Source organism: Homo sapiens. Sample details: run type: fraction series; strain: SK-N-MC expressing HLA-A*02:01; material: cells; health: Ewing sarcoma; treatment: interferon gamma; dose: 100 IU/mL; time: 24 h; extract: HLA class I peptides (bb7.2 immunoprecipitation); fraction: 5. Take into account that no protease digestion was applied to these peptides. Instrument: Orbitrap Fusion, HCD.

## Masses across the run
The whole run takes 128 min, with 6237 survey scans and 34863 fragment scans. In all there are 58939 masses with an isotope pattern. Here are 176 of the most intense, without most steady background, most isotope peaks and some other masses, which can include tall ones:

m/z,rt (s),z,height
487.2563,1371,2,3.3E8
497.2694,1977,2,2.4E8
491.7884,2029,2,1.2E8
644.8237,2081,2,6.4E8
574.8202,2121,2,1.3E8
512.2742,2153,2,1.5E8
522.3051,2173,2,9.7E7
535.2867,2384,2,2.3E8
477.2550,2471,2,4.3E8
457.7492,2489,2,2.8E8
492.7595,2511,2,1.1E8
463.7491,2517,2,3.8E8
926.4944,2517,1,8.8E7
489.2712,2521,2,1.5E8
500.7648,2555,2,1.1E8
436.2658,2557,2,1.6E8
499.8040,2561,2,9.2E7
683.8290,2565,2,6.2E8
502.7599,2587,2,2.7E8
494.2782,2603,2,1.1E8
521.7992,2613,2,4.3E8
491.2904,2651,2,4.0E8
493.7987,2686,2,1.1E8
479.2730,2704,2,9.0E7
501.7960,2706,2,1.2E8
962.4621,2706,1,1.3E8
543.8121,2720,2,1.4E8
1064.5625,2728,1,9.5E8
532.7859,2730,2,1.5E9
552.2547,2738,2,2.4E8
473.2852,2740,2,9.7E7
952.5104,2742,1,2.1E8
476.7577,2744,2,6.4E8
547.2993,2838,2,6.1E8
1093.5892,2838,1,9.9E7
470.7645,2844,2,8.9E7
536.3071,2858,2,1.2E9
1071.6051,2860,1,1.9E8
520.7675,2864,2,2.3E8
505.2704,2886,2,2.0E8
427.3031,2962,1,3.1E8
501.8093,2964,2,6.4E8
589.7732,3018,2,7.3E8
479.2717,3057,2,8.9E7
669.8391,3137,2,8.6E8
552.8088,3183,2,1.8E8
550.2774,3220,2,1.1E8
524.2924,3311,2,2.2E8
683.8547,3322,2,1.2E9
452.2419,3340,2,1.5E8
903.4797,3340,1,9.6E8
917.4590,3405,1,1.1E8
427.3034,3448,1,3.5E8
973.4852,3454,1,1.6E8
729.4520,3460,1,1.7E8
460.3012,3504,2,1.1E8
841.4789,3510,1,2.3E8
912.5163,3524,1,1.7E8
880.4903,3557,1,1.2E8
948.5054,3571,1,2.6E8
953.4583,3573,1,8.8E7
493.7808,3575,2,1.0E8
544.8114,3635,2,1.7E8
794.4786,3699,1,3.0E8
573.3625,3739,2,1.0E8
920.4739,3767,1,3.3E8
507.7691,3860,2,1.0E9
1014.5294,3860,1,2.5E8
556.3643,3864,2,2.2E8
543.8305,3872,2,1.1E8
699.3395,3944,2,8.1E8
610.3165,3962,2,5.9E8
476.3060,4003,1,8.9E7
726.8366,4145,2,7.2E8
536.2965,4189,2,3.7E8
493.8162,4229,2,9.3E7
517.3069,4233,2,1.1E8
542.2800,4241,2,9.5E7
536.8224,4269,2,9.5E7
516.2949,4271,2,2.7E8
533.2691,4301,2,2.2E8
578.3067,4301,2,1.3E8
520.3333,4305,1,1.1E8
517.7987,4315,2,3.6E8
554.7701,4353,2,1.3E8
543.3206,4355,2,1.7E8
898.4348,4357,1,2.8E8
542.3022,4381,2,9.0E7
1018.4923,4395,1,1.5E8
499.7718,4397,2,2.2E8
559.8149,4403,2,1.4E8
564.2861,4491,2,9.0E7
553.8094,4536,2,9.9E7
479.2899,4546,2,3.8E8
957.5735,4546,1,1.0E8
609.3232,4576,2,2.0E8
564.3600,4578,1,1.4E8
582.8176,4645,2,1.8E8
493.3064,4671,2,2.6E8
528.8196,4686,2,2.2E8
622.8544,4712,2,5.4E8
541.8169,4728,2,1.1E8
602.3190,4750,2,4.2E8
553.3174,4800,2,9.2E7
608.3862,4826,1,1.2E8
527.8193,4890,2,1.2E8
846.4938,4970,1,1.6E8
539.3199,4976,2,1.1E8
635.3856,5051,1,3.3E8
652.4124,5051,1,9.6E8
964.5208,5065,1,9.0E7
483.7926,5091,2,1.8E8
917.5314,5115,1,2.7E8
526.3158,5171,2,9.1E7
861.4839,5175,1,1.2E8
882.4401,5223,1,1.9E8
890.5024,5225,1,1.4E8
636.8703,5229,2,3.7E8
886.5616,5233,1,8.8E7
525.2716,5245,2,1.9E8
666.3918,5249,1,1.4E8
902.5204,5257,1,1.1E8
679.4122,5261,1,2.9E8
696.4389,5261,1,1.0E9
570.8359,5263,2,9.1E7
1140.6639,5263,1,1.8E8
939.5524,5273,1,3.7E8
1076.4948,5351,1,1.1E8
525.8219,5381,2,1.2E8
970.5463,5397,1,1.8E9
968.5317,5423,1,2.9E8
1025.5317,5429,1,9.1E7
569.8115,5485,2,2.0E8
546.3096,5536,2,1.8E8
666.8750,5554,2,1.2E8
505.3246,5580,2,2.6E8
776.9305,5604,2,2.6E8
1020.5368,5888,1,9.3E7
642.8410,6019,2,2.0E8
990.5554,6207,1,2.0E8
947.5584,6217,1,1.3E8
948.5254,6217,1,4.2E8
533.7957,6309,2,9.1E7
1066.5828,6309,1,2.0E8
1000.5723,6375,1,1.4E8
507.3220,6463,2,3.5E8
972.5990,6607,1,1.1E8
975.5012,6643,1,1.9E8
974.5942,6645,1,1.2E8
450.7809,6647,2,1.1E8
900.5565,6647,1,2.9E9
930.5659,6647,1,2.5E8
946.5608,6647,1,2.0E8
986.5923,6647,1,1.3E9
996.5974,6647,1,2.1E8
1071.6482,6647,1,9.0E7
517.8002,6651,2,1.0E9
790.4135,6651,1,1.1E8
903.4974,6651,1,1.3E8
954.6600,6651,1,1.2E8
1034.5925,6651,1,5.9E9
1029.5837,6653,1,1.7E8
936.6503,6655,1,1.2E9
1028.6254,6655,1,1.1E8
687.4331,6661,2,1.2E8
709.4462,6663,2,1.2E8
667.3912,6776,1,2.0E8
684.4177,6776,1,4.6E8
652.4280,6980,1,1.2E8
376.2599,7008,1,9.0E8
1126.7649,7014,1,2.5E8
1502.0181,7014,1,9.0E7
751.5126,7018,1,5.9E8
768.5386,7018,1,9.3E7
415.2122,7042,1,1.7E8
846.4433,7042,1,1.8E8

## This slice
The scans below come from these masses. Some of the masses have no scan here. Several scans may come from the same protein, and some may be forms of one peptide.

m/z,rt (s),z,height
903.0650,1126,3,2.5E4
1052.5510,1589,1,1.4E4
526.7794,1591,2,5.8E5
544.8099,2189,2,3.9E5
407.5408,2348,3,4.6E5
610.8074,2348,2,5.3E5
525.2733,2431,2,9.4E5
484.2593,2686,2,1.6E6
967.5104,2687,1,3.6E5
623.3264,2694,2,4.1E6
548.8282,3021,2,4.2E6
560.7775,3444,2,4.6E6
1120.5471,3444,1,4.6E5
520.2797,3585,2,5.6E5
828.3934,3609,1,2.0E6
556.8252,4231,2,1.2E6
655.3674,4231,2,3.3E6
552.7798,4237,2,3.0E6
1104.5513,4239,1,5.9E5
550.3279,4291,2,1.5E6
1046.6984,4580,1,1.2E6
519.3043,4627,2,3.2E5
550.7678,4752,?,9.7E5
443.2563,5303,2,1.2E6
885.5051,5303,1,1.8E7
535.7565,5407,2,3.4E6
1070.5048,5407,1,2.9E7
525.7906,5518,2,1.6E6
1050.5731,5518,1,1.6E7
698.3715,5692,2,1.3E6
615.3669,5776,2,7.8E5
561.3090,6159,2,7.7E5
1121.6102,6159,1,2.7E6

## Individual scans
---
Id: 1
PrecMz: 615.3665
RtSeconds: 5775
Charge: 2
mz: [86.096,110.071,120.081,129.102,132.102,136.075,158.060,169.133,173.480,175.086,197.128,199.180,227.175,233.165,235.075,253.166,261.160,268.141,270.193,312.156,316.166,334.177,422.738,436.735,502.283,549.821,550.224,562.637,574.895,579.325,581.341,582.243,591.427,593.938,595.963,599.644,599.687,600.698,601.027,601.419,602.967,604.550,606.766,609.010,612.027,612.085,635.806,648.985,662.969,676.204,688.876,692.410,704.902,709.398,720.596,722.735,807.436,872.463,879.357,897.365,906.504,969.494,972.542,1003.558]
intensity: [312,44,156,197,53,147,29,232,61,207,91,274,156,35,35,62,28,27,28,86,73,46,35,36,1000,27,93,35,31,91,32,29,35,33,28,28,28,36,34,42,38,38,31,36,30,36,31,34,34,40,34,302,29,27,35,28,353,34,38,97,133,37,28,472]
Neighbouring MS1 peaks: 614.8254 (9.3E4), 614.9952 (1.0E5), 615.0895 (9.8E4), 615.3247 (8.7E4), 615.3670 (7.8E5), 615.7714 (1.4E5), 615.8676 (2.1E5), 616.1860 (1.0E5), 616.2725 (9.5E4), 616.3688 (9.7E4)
Possible identities: {"LLPVDIRQYL": "firm"}
Assignments: 86.096 imm(L/I), 132.102 y1, 136.075 imm(Y), 169.133 internal PV-CO, 197.128 internal PV, 199.180 a2, 227.175 b2, 270.193 internal IR, 312.156 internal PVD, 502.283 y8^2, 549.821 b9^2, 579.325 y4, 581.341 internal PVDIR, 692.410 y5, 709.398 internal PVDIRQ, 807.436 y6, 906.504 y7, 1003.558 y8

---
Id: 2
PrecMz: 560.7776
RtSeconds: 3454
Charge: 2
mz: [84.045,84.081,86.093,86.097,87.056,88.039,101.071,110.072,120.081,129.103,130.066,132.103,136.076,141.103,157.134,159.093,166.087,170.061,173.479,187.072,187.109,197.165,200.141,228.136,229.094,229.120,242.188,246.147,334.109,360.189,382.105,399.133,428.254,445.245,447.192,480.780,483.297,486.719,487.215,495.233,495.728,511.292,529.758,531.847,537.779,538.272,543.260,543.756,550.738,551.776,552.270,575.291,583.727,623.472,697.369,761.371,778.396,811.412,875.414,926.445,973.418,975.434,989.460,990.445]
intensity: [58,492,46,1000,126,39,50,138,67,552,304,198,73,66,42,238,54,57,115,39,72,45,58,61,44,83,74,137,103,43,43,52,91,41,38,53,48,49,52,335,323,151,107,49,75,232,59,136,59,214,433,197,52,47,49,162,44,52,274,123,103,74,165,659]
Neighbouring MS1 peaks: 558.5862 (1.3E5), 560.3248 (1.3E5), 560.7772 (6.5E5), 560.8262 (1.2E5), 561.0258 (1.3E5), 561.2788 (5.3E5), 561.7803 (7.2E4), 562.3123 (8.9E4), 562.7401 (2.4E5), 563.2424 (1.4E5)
Possible identities: {"KLGEM(+15.99)WNNL": "firm"}
Assignments: 84.045 imm(E-H2O), 84.081 imm(K-NH3), 86.097 imm(L/I), 87.056 imm(N), 132.103 y1, 159.093 imm(W), 187.072 internal GE, 228.136 y2-H2O, 229.094 internal NN, 229.120 y2-NH3, 242.188 b2, 246.147 y2, 334.109 internal GEM(+15.99), 360.189 y3, 428.254 b4, 447.192 internal LGEM(+15.99), 486.719 b8-NH3^2, 495.233 b8^2, 511.292 b5-CH4SO, 551.776 precursor-H2O^2, 552.270 precursor-NH3^2, 575.291 b5, 697.369 b6-CH4SO, 761.371 b6, 811.412 b7-CH4SO, 875.414 b7, 975.434 y8-NH3, 989.460 b8

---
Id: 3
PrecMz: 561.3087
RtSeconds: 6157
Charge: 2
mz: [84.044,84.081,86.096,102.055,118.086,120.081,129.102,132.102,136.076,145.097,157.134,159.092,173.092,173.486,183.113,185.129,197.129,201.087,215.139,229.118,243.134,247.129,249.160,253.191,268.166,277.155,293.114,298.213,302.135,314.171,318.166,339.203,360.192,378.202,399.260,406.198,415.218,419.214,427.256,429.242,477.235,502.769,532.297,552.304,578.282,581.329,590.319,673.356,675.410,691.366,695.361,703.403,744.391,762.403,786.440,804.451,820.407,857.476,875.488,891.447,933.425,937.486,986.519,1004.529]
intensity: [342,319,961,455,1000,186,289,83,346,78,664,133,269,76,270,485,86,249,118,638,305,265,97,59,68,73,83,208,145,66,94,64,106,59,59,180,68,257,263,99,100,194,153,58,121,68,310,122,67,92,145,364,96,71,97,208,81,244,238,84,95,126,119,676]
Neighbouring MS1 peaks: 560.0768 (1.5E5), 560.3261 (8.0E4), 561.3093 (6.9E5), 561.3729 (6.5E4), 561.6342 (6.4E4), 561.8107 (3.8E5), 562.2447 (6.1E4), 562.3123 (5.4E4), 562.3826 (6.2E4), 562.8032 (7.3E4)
Possible identities: {"AILEYLTAEV": "firm"}
Assignments: 84.044 imm(E-H2O), 86.096 imm(L/I), 102.055 imm(E), 118.086 y1, 136.076 imm(Y), 145.097 internal TA-CO, 157.134 a2, 173.092 internal TA, 185.129 b2, 197.129 internal LT-H2O, 201.087 internal AE, 215.139 internal LT, 229.118 y2-H2O, 243.134 internal LE, 247.129 y2, 249.160 internal YL-CO, 277.155 internal YL, 293.114 internal EY, 298.213 b3, 302.135 internal TAE, 318.166 y3, 360.192 internal YLT-H2O, 378.202 internal YLT, 399.260 a4, 406.198 internal LEY, 415.218 internal LTAE, 419.214 y4, 427.256 b4, 532.297 y5, 552.304 precursor-H2O^2, 590.319 b5, 675.410 a6, 695.361 y6, 703.403 b6, 786.440 b7-H2O, 804.451 b7, 857.476 b8-H2O, 875.488 b8, 937.486 y8, 986.519 b9-H2O, 1004.529 b9

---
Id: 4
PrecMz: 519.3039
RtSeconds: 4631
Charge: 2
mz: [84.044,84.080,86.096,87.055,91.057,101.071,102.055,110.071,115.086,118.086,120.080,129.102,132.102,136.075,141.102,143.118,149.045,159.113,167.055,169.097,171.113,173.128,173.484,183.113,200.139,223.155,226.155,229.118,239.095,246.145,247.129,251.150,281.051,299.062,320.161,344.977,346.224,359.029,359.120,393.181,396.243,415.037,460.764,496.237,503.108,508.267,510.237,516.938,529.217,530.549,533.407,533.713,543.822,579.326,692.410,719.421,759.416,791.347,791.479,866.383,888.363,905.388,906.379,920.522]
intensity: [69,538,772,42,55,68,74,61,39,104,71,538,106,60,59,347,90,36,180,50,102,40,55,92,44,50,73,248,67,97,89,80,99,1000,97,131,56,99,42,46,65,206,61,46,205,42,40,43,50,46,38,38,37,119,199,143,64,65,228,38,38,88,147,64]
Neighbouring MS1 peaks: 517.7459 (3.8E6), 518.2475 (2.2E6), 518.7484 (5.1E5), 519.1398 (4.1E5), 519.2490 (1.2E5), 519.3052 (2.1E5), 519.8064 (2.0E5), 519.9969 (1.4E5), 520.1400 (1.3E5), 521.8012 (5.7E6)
Possible identities: {"HLLTNLVEV": "firm"}
Assignments: 84.044 imm(E-H2O), 86.096 imm(L/I), 87.055 imm(N), 102.055 imm(E), 110.071 imm(H), 118.086 y1, 223.155 a2, 229.118 y2-H2O, 247.129 y2, 251.150 b2, 346.224 b3-H2O, 396.243 b7^2, 460.764 b8^2, 579.326 b5, 692.410 b6, 791.479 b7, 920.522 b8

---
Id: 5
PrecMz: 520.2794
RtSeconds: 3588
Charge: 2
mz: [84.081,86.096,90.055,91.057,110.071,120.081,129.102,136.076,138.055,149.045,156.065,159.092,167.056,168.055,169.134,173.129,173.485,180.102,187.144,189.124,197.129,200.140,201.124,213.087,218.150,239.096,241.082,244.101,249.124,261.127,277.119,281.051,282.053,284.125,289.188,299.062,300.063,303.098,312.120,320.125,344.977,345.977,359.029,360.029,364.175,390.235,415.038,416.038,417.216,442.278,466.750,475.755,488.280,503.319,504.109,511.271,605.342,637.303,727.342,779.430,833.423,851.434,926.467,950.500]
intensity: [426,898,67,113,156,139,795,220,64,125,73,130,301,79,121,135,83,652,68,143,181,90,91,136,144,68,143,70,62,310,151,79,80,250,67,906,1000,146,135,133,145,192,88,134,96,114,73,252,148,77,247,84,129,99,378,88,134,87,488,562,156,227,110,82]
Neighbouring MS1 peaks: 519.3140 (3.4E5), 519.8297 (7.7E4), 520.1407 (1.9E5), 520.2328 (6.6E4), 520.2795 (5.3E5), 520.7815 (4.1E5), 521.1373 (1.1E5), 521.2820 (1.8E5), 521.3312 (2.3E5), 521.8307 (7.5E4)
Possible identities: {"LM(+15.99)FEITAKA": "firm"}
Assignments: 84.081 imm(K-NH3), 86.096 imm(L/I), 90.055 y1, 120.081 imm(F), 197.129 b2-CH4SO, 200.140 y2-H2O, 201.124 y2-NH3, 218.150 y2, 261.127 b2, 289.188 y3, 390.235 y4, 466.750 b8-H2O^2, 475.755 b8^2, 488.280 precursor-CH4SO^2, 503.319 y5, 511.271 precursor-H2O^2, 779.430 y7, 926.467 y8, 950.500 b8

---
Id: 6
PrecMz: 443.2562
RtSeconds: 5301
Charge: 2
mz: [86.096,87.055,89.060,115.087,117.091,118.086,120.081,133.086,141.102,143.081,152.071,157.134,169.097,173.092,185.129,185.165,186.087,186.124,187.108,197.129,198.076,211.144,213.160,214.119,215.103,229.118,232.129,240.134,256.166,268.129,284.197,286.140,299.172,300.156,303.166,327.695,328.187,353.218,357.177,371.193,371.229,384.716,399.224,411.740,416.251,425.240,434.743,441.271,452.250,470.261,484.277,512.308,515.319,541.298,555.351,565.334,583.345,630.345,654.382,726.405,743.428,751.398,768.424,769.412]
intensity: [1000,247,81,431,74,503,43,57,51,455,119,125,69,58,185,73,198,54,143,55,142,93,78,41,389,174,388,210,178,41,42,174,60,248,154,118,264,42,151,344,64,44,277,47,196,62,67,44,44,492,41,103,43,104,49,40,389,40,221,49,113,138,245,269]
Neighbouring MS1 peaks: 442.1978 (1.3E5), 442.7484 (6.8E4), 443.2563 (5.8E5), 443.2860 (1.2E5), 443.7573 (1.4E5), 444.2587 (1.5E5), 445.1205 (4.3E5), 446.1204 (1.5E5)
Possible identities: {"AALDVLANV": "firm"}
Assignments: 86.096 imm(L/I), 87.055 imm(N), 115.087 a2, 118.086 y1, 143.081 b2, 157.134 internal AL-CO, 185.129 internal AL, 185.165 internal VL-CO, 186.087 internal AN, 213.160 internal VL, 214.119 y2-H2O, 215.103 y2-NH3, 229.118 internal LD, 232.129 y2, 256.166 b3, 284.197 internal VLA, 286.140 y3-NH3, 299.172 internal LAN, 300.156 internal ALD, 303.166 y3, 328.187 internal LDV, 371.193 b4, 399.224 y4-NH3, 416.251 y4, 434.743 precursor-NH3^2, 441.271 internal LDVL, 452.250 b5-H2O, 470.261 b5, 515.319 y5, 555.351 a6, 565.334 b6-H2O, 583.345 b6, 630.345 y6, 654.382 b7, 726.405 y7-NH3, 743.428 y7, 751.398 b8-NH3, 768.424 b8

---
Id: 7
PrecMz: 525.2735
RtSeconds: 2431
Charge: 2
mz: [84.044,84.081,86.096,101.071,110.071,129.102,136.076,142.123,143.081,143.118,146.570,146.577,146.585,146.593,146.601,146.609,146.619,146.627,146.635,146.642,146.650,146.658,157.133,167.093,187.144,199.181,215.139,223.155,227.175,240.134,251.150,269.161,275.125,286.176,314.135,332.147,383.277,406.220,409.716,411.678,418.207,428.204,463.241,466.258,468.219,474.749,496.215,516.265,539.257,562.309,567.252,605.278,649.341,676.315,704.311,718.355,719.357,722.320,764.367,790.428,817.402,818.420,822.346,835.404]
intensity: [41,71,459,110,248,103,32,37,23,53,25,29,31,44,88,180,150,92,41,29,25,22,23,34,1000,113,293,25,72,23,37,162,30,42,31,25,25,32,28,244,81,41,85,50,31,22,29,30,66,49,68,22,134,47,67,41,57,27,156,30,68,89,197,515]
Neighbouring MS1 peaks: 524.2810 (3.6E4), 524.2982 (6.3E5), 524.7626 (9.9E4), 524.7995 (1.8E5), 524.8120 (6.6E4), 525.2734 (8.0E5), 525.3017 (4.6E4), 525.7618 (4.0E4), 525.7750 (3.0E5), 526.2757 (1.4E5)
Possible identities: {"TLADSVGHHL": "firm"}
Assignments: 86.096 imm(L/I), 110.071 imm(H), 187.144 a2, 215.139 b2, 251.150 y2-H2O, 269.161 y2, 275.125 internal HH, 286.176 b3, 332.147 internal GHH, 406.220 y3, 418.207 y8^2, 463.241 y4, 474.749 y9^2, 516.265 precursor-H2O^2, 562.309 y5, 649.341 y6, 764.367 y7, 817.402 y8-H2O, 835.404 y8

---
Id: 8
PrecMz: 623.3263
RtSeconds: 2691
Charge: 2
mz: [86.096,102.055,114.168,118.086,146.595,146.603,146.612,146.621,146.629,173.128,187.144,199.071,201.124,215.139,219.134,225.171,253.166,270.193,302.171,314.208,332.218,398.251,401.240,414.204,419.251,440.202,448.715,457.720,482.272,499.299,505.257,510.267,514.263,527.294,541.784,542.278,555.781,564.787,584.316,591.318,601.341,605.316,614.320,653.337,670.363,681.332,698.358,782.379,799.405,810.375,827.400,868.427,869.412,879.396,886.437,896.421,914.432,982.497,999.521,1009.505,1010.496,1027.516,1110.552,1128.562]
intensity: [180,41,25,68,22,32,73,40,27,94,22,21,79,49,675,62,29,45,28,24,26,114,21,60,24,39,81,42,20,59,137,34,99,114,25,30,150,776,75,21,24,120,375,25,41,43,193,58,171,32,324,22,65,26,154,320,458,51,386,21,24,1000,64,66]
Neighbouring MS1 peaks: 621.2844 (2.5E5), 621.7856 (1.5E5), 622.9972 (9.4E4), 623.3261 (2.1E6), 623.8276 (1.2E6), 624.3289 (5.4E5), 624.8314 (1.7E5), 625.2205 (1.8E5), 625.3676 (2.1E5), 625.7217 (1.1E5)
Possible identities: {"RLQEGNESLTV": "firm"}
Assignments: 86.096 imm(L/I), 102.055 imm(E), 118.086 y1, 187.144 internal LT-CO, 201.124 y2-H2O, 215.139 internal LT, 219.134 y2, 253.166 b2-NH3, 270.193 b2, 302.171 internal SLT, 314.208 y3-H2O, 332.218 y3, 398.251 b3, 401.240 y4-H2O, 414.204 b7^2, 419.251 y4, 448.715 b8-H2O^2, 457.720 b8^2, 499.299 a4, 505.257 b9-H2O^2, 510.267 b4-NH3, 514.263 b9^2, 527.294 b4, 555.781 b10-H2O^2, 564.787 b10^2, 584.316 b5, 614.320 precursor-H2O^2, 670.363 a6, 681.332 b6-NH3, 698.358 b6, 799.405 a7, 810.375 b7-NH3, 827.400 b7, 886.437 a8, 896.421 b8-H2O, 914.432 b8, 999.521 a9, 1009.505 b9-H2O, 1010.496 b9-NH3, 1027.516 b9, 1110.552 b10-H2O, 1128.562 b10

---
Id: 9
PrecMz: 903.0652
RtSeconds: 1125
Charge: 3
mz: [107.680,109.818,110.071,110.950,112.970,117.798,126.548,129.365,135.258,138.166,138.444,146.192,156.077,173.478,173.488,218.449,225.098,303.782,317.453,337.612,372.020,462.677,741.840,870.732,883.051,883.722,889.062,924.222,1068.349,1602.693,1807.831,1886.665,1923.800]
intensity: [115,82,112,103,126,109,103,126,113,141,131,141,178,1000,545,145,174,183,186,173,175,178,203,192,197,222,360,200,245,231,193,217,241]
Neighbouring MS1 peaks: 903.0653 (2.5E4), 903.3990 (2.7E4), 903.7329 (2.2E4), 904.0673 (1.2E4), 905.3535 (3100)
Possible identities: unknown

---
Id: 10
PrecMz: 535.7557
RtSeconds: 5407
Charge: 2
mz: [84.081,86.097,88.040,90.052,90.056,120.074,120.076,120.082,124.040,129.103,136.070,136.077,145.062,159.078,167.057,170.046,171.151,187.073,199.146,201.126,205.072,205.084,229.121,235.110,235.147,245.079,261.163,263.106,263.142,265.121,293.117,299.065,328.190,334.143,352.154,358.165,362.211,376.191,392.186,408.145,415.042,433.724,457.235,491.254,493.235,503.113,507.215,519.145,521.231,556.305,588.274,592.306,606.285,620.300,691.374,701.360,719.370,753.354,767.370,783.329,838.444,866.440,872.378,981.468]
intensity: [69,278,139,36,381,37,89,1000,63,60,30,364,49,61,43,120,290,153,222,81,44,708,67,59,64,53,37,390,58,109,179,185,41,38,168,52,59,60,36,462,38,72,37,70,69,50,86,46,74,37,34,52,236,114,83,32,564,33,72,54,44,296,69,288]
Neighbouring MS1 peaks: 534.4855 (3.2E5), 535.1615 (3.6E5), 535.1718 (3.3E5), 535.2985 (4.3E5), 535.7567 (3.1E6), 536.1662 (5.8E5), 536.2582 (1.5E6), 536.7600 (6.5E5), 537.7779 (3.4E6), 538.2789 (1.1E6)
Possible identities: {"VVYEDIFDA": "firm"}
Assignments: 86.097 imm(L/I), 88.040 imm(D), 90.056 y1, 120.082 imm(F), 136.077 imm(Y), 171.151 a2, 187.073 y2-H2O, 199.146 b2, 201.126 internal DI-CO, 205.084 y2, 229.121 internal DI, 235.110 internal FD-CO, 235.147 internal VY-CO, 245.079 internal ED, 261.163 internal IF, 263.106 internal FD, 263.142 internal VY, 265.121 internal YE-CO, 293.117 internal YE, 334.143 y3-H2O, 352.154 y3, 358.165 internal EDI, 362.211 b3, 376.191 internal DIF, 392.186 internal VYE, 408.145 internal YED, 491.254 b4, 507.215 internal VYED, 521.231 internal YEDI, 588.274 b5-H2O, 606.285 b5, 691.374 a6, 701.360 b6-H2O, 719.370 b6, 838.444 a7, 866.440 b7, 872.378 y7, 981.468 b8

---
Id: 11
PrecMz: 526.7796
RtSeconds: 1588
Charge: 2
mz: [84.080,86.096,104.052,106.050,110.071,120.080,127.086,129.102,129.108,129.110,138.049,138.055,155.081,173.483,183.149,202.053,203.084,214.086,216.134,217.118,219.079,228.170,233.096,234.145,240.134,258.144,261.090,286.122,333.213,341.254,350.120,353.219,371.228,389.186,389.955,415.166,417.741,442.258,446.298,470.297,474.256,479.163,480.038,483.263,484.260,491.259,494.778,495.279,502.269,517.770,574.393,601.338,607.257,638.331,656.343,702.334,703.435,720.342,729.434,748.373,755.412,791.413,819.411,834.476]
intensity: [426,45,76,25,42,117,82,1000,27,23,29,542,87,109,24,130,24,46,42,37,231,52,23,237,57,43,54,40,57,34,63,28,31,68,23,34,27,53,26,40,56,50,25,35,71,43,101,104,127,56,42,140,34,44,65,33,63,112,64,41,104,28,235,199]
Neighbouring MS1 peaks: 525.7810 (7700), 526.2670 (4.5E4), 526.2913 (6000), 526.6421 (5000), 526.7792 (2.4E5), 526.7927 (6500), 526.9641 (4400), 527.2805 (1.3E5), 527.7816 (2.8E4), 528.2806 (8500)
Possible identities: {"AM(+15.99)MEKLVKS": "firm"}
Assignments: 84.080 imm(K-NH3), 86.096 imm(L/I), 104.052 imm(M), 106.050 y1, 155.081 b2-CH4SO, 216.134 y2-H2O, 217.118 y2-NH3, 219.079 b2, 234.145 y2, 286.122 b3-CH4SO, 333.213 y3, 341.254 internal KLV, 350.120 b3, 353.219 internal EKL-H2O, 371.228 internal EKL, 389.186 internal MEK, 415.166 b4-CH4SO, 417.741 y7^2, 446.298 y4, 470.297 internal EKLV, 474.256 b8^2, 479.163 b4, 491.259 y8^2, 494.778 precursor-CH4SO^2, 495.279 precursor-CH4SO^2 isotope, 502.269 internal MEKL, 517.770 precursor-H2O^2, 574.393 y5, 607.257 b5, 656.343 b6-CH4SO, 702.334 b6-H2O, 703.435 y6, 720.342 b6, 755.412 b7-CH4SO, 791.413 a7, 819.411 b7, 834.476 y7

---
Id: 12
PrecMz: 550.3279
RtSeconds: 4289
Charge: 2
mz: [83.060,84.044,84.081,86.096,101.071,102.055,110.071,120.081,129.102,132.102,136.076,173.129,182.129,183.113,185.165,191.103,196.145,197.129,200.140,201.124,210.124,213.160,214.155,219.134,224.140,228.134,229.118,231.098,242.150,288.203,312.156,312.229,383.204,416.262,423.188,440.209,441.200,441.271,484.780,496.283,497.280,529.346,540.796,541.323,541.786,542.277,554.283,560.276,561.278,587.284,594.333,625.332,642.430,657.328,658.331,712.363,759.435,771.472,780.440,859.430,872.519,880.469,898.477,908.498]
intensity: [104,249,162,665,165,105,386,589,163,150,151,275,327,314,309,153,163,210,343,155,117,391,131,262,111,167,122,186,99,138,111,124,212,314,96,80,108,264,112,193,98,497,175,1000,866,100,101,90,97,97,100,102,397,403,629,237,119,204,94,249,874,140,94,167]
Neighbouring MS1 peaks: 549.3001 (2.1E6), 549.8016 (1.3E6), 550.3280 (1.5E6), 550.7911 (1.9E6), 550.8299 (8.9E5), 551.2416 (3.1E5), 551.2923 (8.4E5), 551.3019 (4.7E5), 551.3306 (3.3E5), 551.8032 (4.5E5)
Possible identities: {"QVTELLQRL": "firm"}
Assignments: 84.044 imm(E-H2O), 86.096 imm(L/I), 101.071 a1, 102.055 imm(E), 132.102 y1, 200.140 a2, 210.124 b2-H2O, 228.134 b2, 288.203 y2, 312.156 b3-NH3, 416.262 y3, 441.200 b4-NH3, 484.780 b8^2, 529.346 y4, 541.323 precursor-H2O^2, 554.283 b5-NH3, 642.430 y5, 771.472 y6, 872.519 y7
Probable second peptide in the scan: QLFSEIHNL, 2+, precursor 550.79. Ions: 242.150 b2, 383.204 y3, 625.332 y5, 712.363 y6, 859.430 y7

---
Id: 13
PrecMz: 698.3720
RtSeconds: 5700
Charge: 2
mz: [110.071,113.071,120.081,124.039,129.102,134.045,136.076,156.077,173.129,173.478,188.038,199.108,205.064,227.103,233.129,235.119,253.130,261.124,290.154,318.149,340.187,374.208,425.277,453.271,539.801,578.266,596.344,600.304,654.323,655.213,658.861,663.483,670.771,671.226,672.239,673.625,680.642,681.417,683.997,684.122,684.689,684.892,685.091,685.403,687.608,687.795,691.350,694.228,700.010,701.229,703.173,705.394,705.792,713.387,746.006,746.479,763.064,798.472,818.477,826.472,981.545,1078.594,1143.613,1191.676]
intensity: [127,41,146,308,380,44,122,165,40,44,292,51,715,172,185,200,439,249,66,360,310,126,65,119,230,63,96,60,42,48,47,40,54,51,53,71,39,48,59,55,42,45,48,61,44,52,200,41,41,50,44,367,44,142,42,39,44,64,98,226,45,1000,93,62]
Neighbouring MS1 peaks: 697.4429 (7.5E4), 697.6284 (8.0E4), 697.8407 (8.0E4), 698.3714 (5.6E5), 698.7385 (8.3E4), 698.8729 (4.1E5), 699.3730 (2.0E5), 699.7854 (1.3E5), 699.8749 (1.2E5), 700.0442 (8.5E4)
Possible identities: {"GM(+15.99)IPYLPELIPH": "firm"}
Assignments: 110.071 imm(H), 136.076 imm(Y), 156.077 y1, 199.108 internal PE-CO, 205.064 b2, 227.103 internal PE, 233.129 internal PY-CO, 235.119 y2-H2O, 253.130 y2, 261.124 internal PY, 290.154 a3, 318.149 b3, 340.187 internal LPE, 374.208 internal IPY, 453.271 internal LPEL, 539.801 y9^2, 578.266 b5, 596.344 y10^2, 600.304 internal PYLPE, 691.350 b6, 705.394 y6, 713.387 internal PYLPEL, 818.477 y7, 981.545 y8, 1078.594 y9, 1143.613 b10, 1191.676 y10

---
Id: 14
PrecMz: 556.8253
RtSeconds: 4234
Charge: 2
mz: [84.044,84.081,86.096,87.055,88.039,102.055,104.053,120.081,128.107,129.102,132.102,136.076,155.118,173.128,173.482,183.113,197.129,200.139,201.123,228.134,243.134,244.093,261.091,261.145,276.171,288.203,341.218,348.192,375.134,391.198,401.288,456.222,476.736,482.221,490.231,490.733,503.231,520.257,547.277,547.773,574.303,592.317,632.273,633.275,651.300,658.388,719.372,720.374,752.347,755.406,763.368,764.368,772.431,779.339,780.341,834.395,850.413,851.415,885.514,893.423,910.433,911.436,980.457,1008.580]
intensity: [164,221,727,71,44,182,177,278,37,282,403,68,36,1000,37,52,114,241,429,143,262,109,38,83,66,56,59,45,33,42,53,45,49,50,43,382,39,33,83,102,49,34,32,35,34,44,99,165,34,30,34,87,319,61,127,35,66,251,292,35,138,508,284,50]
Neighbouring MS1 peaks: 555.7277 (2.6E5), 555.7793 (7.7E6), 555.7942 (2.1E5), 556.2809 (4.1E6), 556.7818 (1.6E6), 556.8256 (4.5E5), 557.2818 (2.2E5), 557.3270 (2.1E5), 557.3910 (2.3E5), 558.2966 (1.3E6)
Possible identities: no reliable match
Seems to contain ions of: SLFKDQMEL, 2+, precursor 555.78. Ions: 132.102 y1, 201.123 b2, 261.145 y2, 348.192 b3, 719.372 b6, 763.368 y6, 850.413 b7, 910.433 y7

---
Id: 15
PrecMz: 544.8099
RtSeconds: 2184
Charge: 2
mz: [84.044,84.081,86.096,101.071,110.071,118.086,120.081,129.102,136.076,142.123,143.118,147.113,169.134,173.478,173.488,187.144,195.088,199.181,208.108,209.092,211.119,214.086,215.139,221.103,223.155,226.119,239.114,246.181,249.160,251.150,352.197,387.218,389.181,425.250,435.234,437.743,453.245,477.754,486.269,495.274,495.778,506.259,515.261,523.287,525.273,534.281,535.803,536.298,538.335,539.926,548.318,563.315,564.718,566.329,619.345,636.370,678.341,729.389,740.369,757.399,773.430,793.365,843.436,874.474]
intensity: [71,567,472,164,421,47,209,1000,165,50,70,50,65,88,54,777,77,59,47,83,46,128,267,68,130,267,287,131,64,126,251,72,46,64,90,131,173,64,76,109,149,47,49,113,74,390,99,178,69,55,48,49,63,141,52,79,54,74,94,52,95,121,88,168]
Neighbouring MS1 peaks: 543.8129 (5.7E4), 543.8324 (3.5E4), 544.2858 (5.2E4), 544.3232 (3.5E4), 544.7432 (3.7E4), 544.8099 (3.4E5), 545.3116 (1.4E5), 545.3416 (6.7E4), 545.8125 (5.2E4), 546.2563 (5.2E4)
Possible identities: {"TLTHIYNKV": "firm"}
Assignments: 84.081 imm(K-NH3), 86.096 imm(L/I), 110.071 imm(H), 118.086 y1, 136.076 imm(Y), 187.144 a2, 211.119 internal TH-CO, 215.139 b2, 221.103 internal TH-H2O, 223.155 internal HI-CO, 239.114 internal TH, 246.181 y2, 251.150 internal HI, 352.197 internal LTH, 387.218 y6^2, 425.250 a4, 435.234 b4-H2O, 437.743 y7^2, 453.245 b4, 477.754 b8-NH3^2, 486.269 b8^2, 506.259 y4-NH3, 515.261 internal THIY, 523.287 y4, 535.803 precursor-H2O^2, 536.298 precursor-NH3^2, 538.335 a5, 548.318 b5-H2O, 566.329 b5, 619.345 y5-NH3, 636.370 y5, 729.389 b6, 773.430 y6, 843.436 b7, 874.474 y7

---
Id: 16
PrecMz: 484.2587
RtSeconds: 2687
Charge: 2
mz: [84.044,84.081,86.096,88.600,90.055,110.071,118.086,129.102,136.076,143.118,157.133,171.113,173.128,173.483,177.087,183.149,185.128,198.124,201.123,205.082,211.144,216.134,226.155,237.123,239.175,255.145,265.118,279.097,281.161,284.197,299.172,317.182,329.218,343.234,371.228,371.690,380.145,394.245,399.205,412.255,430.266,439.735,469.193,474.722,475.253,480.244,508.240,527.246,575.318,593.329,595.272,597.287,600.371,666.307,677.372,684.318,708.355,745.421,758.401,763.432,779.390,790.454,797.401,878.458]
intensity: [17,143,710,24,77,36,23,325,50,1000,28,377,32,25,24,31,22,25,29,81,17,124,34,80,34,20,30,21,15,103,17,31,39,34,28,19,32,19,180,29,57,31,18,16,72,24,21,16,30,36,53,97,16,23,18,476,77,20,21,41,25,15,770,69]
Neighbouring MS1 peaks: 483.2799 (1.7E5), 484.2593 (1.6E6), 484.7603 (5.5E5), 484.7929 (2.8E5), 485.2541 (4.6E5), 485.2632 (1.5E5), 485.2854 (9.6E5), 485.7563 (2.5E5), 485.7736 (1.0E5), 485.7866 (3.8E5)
Possible identities: {"GILSKTYDA": "firm"}
Assignments: 84.081 imm(K-NH3), 86.096 imm(L/I), 90.055 y1, 136.076 imm(Y), 143.118 a2, 171.113 b2, 173.128 internal LS-CO, 198.124 internal SK-H2O, 201.123 internal LS, 205.082 y2, 216.134 internal SK, 237.123 internal TY-CO, 265.118 internal TY, 279.097 internal YD, 284.197 b3, 299.172 internal SKT-H2O, 317.182 internal SKT, 329.218 internal LSK, 343.234 a4, 371.228 b4, 380.145 internal TYD, 399.205 y7^2, 430.266 internal LSKT, 439.735 b8^2, 469.193 y4, 475.253 precursor-H2O^2, 480.244 internal SKTY, 508.240 internal KTYD, 597.287 y5, 600.371 b6, 666.307 y6-H2O, 684.318 y6, 745.421 b7-H2O, 763.432 b7, 779.390 y7-H2O, 797.401 y7, 878.458 b8

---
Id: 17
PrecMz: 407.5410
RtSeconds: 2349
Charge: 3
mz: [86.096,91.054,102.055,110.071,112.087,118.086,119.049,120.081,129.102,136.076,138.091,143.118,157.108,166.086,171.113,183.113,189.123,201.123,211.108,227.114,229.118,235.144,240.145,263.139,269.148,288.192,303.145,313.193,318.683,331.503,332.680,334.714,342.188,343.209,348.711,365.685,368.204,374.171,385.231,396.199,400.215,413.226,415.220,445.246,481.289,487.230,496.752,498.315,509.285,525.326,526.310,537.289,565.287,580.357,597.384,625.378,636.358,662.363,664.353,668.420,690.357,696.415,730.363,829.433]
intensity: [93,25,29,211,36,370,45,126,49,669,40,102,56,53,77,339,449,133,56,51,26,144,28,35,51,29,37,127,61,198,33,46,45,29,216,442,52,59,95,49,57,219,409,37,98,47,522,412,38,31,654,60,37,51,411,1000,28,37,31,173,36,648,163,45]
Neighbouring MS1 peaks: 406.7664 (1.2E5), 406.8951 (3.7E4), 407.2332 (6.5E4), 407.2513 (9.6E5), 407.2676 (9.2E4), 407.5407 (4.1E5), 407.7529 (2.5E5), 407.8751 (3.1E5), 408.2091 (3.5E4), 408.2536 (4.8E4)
Possible identities: {"EVYVSRPSHF": "firm"}
Assignments: 102.055 a1, 110.071 imm(H), 112.087 imm(R-NH3), 120.081 imm(F), 136.076 imm(Y), 166.086 y1, 201.123 a2, 211.108 b2-H2O, 229.118 b2, 303.145 y2, 331.503 y8^3, 343.209 internal VSR, 365.685 y6^2, 374.171 b3-H2O, 415.220 y7^2, 487.230 y4, 496.752 y8^2, 730.363 y6, 829.433 y7

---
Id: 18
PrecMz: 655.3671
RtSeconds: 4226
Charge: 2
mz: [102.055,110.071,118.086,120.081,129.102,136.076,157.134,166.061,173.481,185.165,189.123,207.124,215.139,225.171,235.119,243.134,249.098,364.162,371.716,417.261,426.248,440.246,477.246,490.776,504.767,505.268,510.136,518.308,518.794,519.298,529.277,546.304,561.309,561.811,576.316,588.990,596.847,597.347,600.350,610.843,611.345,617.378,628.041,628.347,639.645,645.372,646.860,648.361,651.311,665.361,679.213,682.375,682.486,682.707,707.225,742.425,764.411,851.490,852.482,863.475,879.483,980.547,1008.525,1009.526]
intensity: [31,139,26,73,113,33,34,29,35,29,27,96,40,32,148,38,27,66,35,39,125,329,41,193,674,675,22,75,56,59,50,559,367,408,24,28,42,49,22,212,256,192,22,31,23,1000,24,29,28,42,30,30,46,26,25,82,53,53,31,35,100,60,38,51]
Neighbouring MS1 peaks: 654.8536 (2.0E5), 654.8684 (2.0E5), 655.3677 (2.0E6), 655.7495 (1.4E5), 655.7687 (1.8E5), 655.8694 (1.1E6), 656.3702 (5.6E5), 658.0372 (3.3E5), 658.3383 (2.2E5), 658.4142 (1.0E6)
Possible identities: {"RLFEVPHELVA": "firm"}
Assignments: 102.055 imm(E), 110.071 imm(H), 120.081 imm(F), 189.123 y2, 207.124 internal PH-CO, 215.139 internal EL-CO, 235.119 internal PH, 243.134 internal EL, 364.162 internal PHE, 371.716 b6^2, 417.261 b3, 440.246 b7^2, 477.246 internal PHEL, 504.767 b8^2, 505.268 b8^2 isotope, 518.308 a4, 529.277 b4-NH3, 546.304 b4, 561.309 b9^2, 561.811 b9^2 isotope, 576.316 internal PHELV, 610.843 b10^2, 611.345 b10^2 isotope, 617.378 a5, 628.347 b5-NH3, 645.372 b5, 646.860 precursor-NH3^2, 665.361 y6, 742.425 b6, 851.490 a7, 879.483 b7, 1008.525 b8

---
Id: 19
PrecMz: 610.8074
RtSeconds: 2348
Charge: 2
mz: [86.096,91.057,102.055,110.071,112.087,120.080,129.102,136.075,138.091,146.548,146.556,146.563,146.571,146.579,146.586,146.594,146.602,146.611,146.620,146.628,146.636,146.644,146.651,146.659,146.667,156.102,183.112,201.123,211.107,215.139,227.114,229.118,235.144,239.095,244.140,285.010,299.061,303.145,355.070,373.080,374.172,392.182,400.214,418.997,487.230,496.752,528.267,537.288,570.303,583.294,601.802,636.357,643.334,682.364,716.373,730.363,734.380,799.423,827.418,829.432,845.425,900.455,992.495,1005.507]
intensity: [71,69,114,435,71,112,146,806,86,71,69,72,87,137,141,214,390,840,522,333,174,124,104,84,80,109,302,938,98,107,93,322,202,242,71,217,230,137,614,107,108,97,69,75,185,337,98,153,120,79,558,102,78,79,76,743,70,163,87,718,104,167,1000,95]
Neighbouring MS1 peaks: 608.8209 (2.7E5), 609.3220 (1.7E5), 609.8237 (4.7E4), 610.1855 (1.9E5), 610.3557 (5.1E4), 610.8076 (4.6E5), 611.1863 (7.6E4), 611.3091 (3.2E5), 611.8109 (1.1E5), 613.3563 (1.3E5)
Same neutral mass as scan 17, in a different charge state and at about the same time. The peaks in common include scan 17's b2, y2, y4, y6, y7 and y8^2.
Possible identities: {"EVYVSRPSHF": "firm"}
Assignments: 102.055 a1, 110.071 imm(H), 112.087 imm(R-NH3), 120.080 imm(F), 136.075 imm(Y), 201.123 a2, 211.107 b2-H2O, 229.118 b2, 244.140 internal SR, 303.145 y2, 374.172 b3-H2O, 392.182 b3, 487.230 y4, 496.752 y8^2, 528.267 b9^2, 601.802 precursor-H2O^2, 643.334 y5, 716.373 b6-H2O, 730.363 y6, 734.380 b6, 829.432 y7, 900.455 b8-H2O, 992.495 y8

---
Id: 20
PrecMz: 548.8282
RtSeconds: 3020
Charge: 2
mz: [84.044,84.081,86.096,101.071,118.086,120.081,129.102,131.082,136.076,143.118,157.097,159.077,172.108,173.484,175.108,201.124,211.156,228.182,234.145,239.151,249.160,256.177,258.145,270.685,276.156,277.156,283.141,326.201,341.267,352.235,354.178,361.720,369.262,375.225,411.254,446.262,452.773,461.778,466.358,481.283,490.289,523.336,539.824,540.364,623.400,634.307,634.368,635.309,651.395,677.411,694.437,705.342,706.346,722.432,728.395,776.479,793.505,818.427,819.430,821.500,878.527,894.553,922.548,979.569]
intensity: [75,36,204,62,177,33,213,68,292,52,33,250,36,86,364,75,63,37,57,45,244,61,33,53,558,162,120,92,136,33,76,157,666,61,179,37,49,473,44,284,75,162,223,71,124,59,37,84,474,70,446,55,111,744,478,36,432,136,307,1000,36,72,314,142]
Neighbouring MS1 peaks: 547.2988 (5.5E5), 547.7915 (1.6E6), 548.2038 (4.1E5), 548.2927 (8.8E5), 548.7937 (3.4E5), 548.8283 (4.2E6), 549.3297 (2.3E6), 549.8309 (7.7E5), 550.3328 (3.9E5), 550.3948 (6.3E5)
Possible identities: {"RVLPGQAVTGV": "firm"}
Assignments: 84.044 imm(Q-NH3), 86.096 imm(L/I), 101.071 imm(Q), 118.086 y1, 131.082 internal TG-CO, 157.097 y2-H2O, 159.077 internal TG, 175.108 y2, 201.124 internal VT, 228.182 a2, 239.151 b2-NH3, 256.177 b2, 258.145 y3-H2O, 276.156 y3, 283.141 internal PGQ, 326.201 b6^2, 341.267 a3, 352.235 b3-NH3, 354.178 internal PGQA, 361.720 b7^2, 369.262 b3, 375.225 y4, 411.254 b8^2, 446.262 y5, 452.773 b9-H2O^2, 461.778 b9^2, 481.283 b10-H2O^2, 490.289 b10^2, 523.336 b5, 539.824 precursor-H2O^2, 623.400 a6, 634.368 b6-NH3, 651.395 b6, 694.437 a7, 722.432 b7, 728.395 y8, 793.505 a8, 821.500 b8, 894.553 a9, 922.548 b9, 979.569 b10

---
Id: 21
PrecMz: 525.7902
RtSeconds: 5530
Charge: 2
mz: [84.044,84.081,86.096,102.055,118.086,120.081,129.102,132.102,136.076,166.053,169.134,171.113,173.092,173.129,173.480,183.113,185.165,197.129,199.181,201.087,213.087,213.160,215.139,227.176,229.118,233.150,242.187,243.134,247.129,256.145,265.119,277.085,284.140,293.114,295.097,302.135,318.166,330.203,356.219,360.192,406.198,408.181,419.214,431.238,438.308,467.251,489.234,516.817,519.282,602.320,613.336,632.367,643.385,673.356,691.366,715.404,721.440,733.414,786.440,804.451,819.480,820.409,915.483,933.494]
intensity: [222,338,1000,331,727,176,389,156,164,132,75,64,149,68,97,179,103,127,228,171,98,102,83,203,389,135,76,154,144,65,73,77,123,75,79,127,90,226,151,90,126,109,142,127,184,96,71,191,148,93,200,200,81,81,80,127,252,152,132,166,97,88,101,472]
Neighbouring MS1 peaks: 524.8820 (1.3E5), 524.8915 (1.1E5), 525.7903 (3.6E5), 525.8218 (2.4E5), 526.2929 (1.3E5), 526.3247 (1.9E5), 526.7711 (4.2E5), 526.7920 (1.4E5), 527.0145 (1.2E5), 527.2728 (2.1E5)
Relative to scan 3, the neutral mass is about 71.04 Da lighter. The peaks in common include scan 3's y1, y2, y3 and y4. Shifted by that mass: that scan's b3 to 227.176 (b2 here), b4 to 356.219 (b3 here), b5 to 519.282 (b4 here), b6 to 632.367 (b5 here), b7 to 733.414 (b6 here).
Possible identities: {"ILEYLTAEV": "firm"}
Assignments: 84.044 imm(E-H2O), 86.096 imm(L/I), 102.055 imm(E), 118.086 y1, 136.076 imm(Y), 173.092 internal TA, 197.129 internal LT-H2O, 199.181 a2, 201.087 internal AE, 215.139 internal LT, 227.176 b2, 229.118 y2-H2O, 243.134 internal LE, 247.129 y2, 265.119 internal EY-CO, 293.114 internal EY, 302.135 internal TAE, 318.166 y3, 356.219 b3, 406.198 internal LEY, 419.214 y4, 519.282 b4, 632.367 b5, 715.404 b6-H2O, 733.414 b6, 786.440 b7-H2O, 804.451 b7, 915.483 b8-H2O, 933.494 b8
Probable second peptide in the scan: KLPVPWPTL, 2+, precursor 525.82. Ions: 132.102 y1, 233.150 y2, 242.187 b2, 330.203 y3, 438.308 b4, 613.336 y5, 721.440 b6

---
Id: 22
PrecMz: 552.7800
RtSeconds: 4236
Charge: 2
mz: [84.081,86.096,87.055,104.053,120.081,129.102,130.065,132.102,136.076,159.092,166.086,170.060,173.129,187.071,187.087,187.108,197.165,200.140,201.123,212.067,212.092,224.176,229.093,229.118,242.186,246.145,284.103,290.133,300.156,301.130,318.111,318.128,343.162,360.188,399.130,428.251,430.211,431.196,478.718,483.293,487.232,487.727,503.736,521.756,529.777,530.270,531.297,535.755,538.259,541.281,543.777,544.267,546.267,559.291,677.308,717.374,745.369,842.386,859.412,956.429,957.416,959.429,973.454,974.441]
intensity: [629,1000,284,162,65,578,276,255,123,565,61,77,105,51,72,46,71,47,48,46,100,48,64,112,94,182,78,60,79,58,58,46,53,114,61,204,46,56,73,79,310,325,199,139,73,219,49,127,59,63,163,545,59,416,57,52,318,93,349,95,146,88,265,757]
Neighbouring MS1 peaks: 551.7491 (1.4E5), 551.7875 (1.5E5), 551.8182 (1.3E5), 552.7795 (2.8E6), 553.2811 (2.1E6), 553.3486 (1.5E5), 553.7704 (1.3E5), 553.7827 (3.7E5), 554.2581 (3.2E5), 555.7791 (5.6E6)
Against scan 2, this peptide measures about 16.00 Da lighter. Shared peaks include scan 2's b2, b4, y1, y2 and y3. Shifted by that mass, divided by the ion's charge: that scan's b5 to 559.291, b6 to 745.369, b7 to 859.412, b8 to 973.454, b8^2 to 487.232.
Possible identities: {"KLGEMWNNL": "firm"}
Assignments: 84.081 imm(K-NH3), 86.096 imm(L/I), 87.055 imm(N), 104.053 imm(M), 132.102 y1, 159.092 imm(W), 187.071 internal GE, 224.176 b2-H2O, 229.093 internal NN, 229.118 y2-NH3, 242.186 b2, 246.145 y2, 290.133 internal MW-CO, 300.156 internal LGE, 301.130 internal WN, 318.111 internal GEM, 318.128 internal MW, 343.162 y3-NH3, 360.188 y3, 428.251 b4, 430.211 b7^2, 431.196 internal LGEM, 478.718 b8-NH3^2, 487.232 b8^2, 531.297 a5, 541.281 b5-H2O, 543.777 precursor-H2O^2, 544.267 precursor-NH3^2, 546.267 y4, 559.291 b5, 677.308 y5, 717.374 a6, 745.369 b6, 842.386 b7-NH3, 859.412 b7, 956.429 b8-NH3, 959.429 y8-NH3, 973.454 b8

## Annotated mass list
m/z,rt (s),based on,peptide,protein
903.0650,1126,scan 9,unknown,-
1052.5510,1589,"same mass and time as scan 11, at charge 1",AM(+15.99)MEKLVKS,STAT2
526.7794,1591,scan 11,AM(+15.99)MEKLVKS,STAT2
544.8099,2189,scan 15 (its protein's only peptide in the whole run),TLTHIYNKV,UGGT1 (rests on one peptide)
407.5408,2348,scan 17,EVYVSRPSHF,STAT2
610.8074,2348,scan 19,EVYVSRPSHF,STAT2
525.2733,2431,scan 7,TLADSVGHHL,TNPO1 (or a close relative)
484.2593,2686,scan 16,GILSKTYDA,TMPO
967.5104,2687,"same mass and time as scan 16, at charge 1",GILSKTYDA,TMPO
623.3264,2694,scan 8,RLQEGNESLTV,STAT2
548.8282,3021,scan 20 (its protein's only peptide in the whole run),RVLPGQAVTGV,NEIL3 (rests on one peptide)
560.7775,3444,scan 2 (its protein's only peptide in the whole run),KLGEM(+15.99)WNNL,HMGB3 (rests on one peptide)
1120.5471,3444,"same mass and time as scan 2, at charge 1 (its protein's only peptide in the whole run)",KLGEM(+15.99)WNNL,HMGB3 (rests on one peptide)
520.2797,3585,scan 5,LM(+15.99)FEITAKA,TRAM1
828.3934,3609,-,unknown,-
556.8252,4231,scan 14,unknown,-
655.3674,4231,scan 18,RLFEVPHELVA,STARD13
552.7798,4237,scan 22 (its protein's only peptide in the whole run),KLGEMWNNL,HMGB3 (rests on one peptide)
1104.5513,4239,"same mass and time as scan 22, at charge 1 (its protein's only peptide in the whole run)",KLGEMWNNL,HMGB3 (rests on one peptide)
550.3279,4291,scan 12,QVTELLQRL,STAT2
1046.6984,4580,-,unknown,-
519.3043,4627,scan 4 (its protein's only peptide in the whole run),HLLTNLVEV,ABHD11 (rests on one peptide)
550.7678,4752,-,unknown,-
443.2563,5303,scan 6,AALDVLANV,TNPO1 (or a close relative)
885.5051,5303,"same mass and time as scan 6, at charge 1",AALDVLANV,TNPO1 (or a close relative)
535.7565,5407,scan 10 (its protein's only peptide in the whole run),VVYEDIFDA,SF3B6 (rests on one peptide)
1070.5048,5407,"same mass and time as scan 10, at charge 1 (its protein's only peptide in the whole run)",VVYEDIFDA,SF3B6 (rests on one peptide)
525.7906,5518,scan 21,ILEYLTAEV,H2AZ1 (or a close relative)
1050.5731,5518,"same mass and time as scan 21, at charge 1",ILEYLTAEV,H2AZ1 (or a close relative)
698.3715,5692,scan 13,GM(+15.99)IPYLPELIPH,TNPO1
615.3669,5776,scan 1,LLPVDIRQYL,STAT2
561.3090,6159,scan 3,AILEYLTAEV,H2AZ1 (or a close relative)
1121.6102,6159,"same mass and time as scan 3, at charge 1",AILEYLTAEV,H2AZ1 (or a close relative)

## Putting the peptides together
- Scans 1, 8, 11, 12, 17 and 19: 5 peptides of Signal transducer and activator of transcription 2 (STAT2, P52630). These scans cover residues 26-35, 154-162, 303-311, 349-359 and 831-840 of its 851 residues.
- Scans 3 and 21: 2 peptides of Histone H2A.Z (H2AZ1, P0C0S5). These scans cover residues 57-66 of its 128 residues. Each could also come from a close relative.
- Scans 6, 7 and 13: 3 peptides of Transportin-1 (TNPO1, Q92973). These scans cover residues 389-397, 439-450 and 555-564 of its 898 residues. 2 of the peptides could also come from a close relative.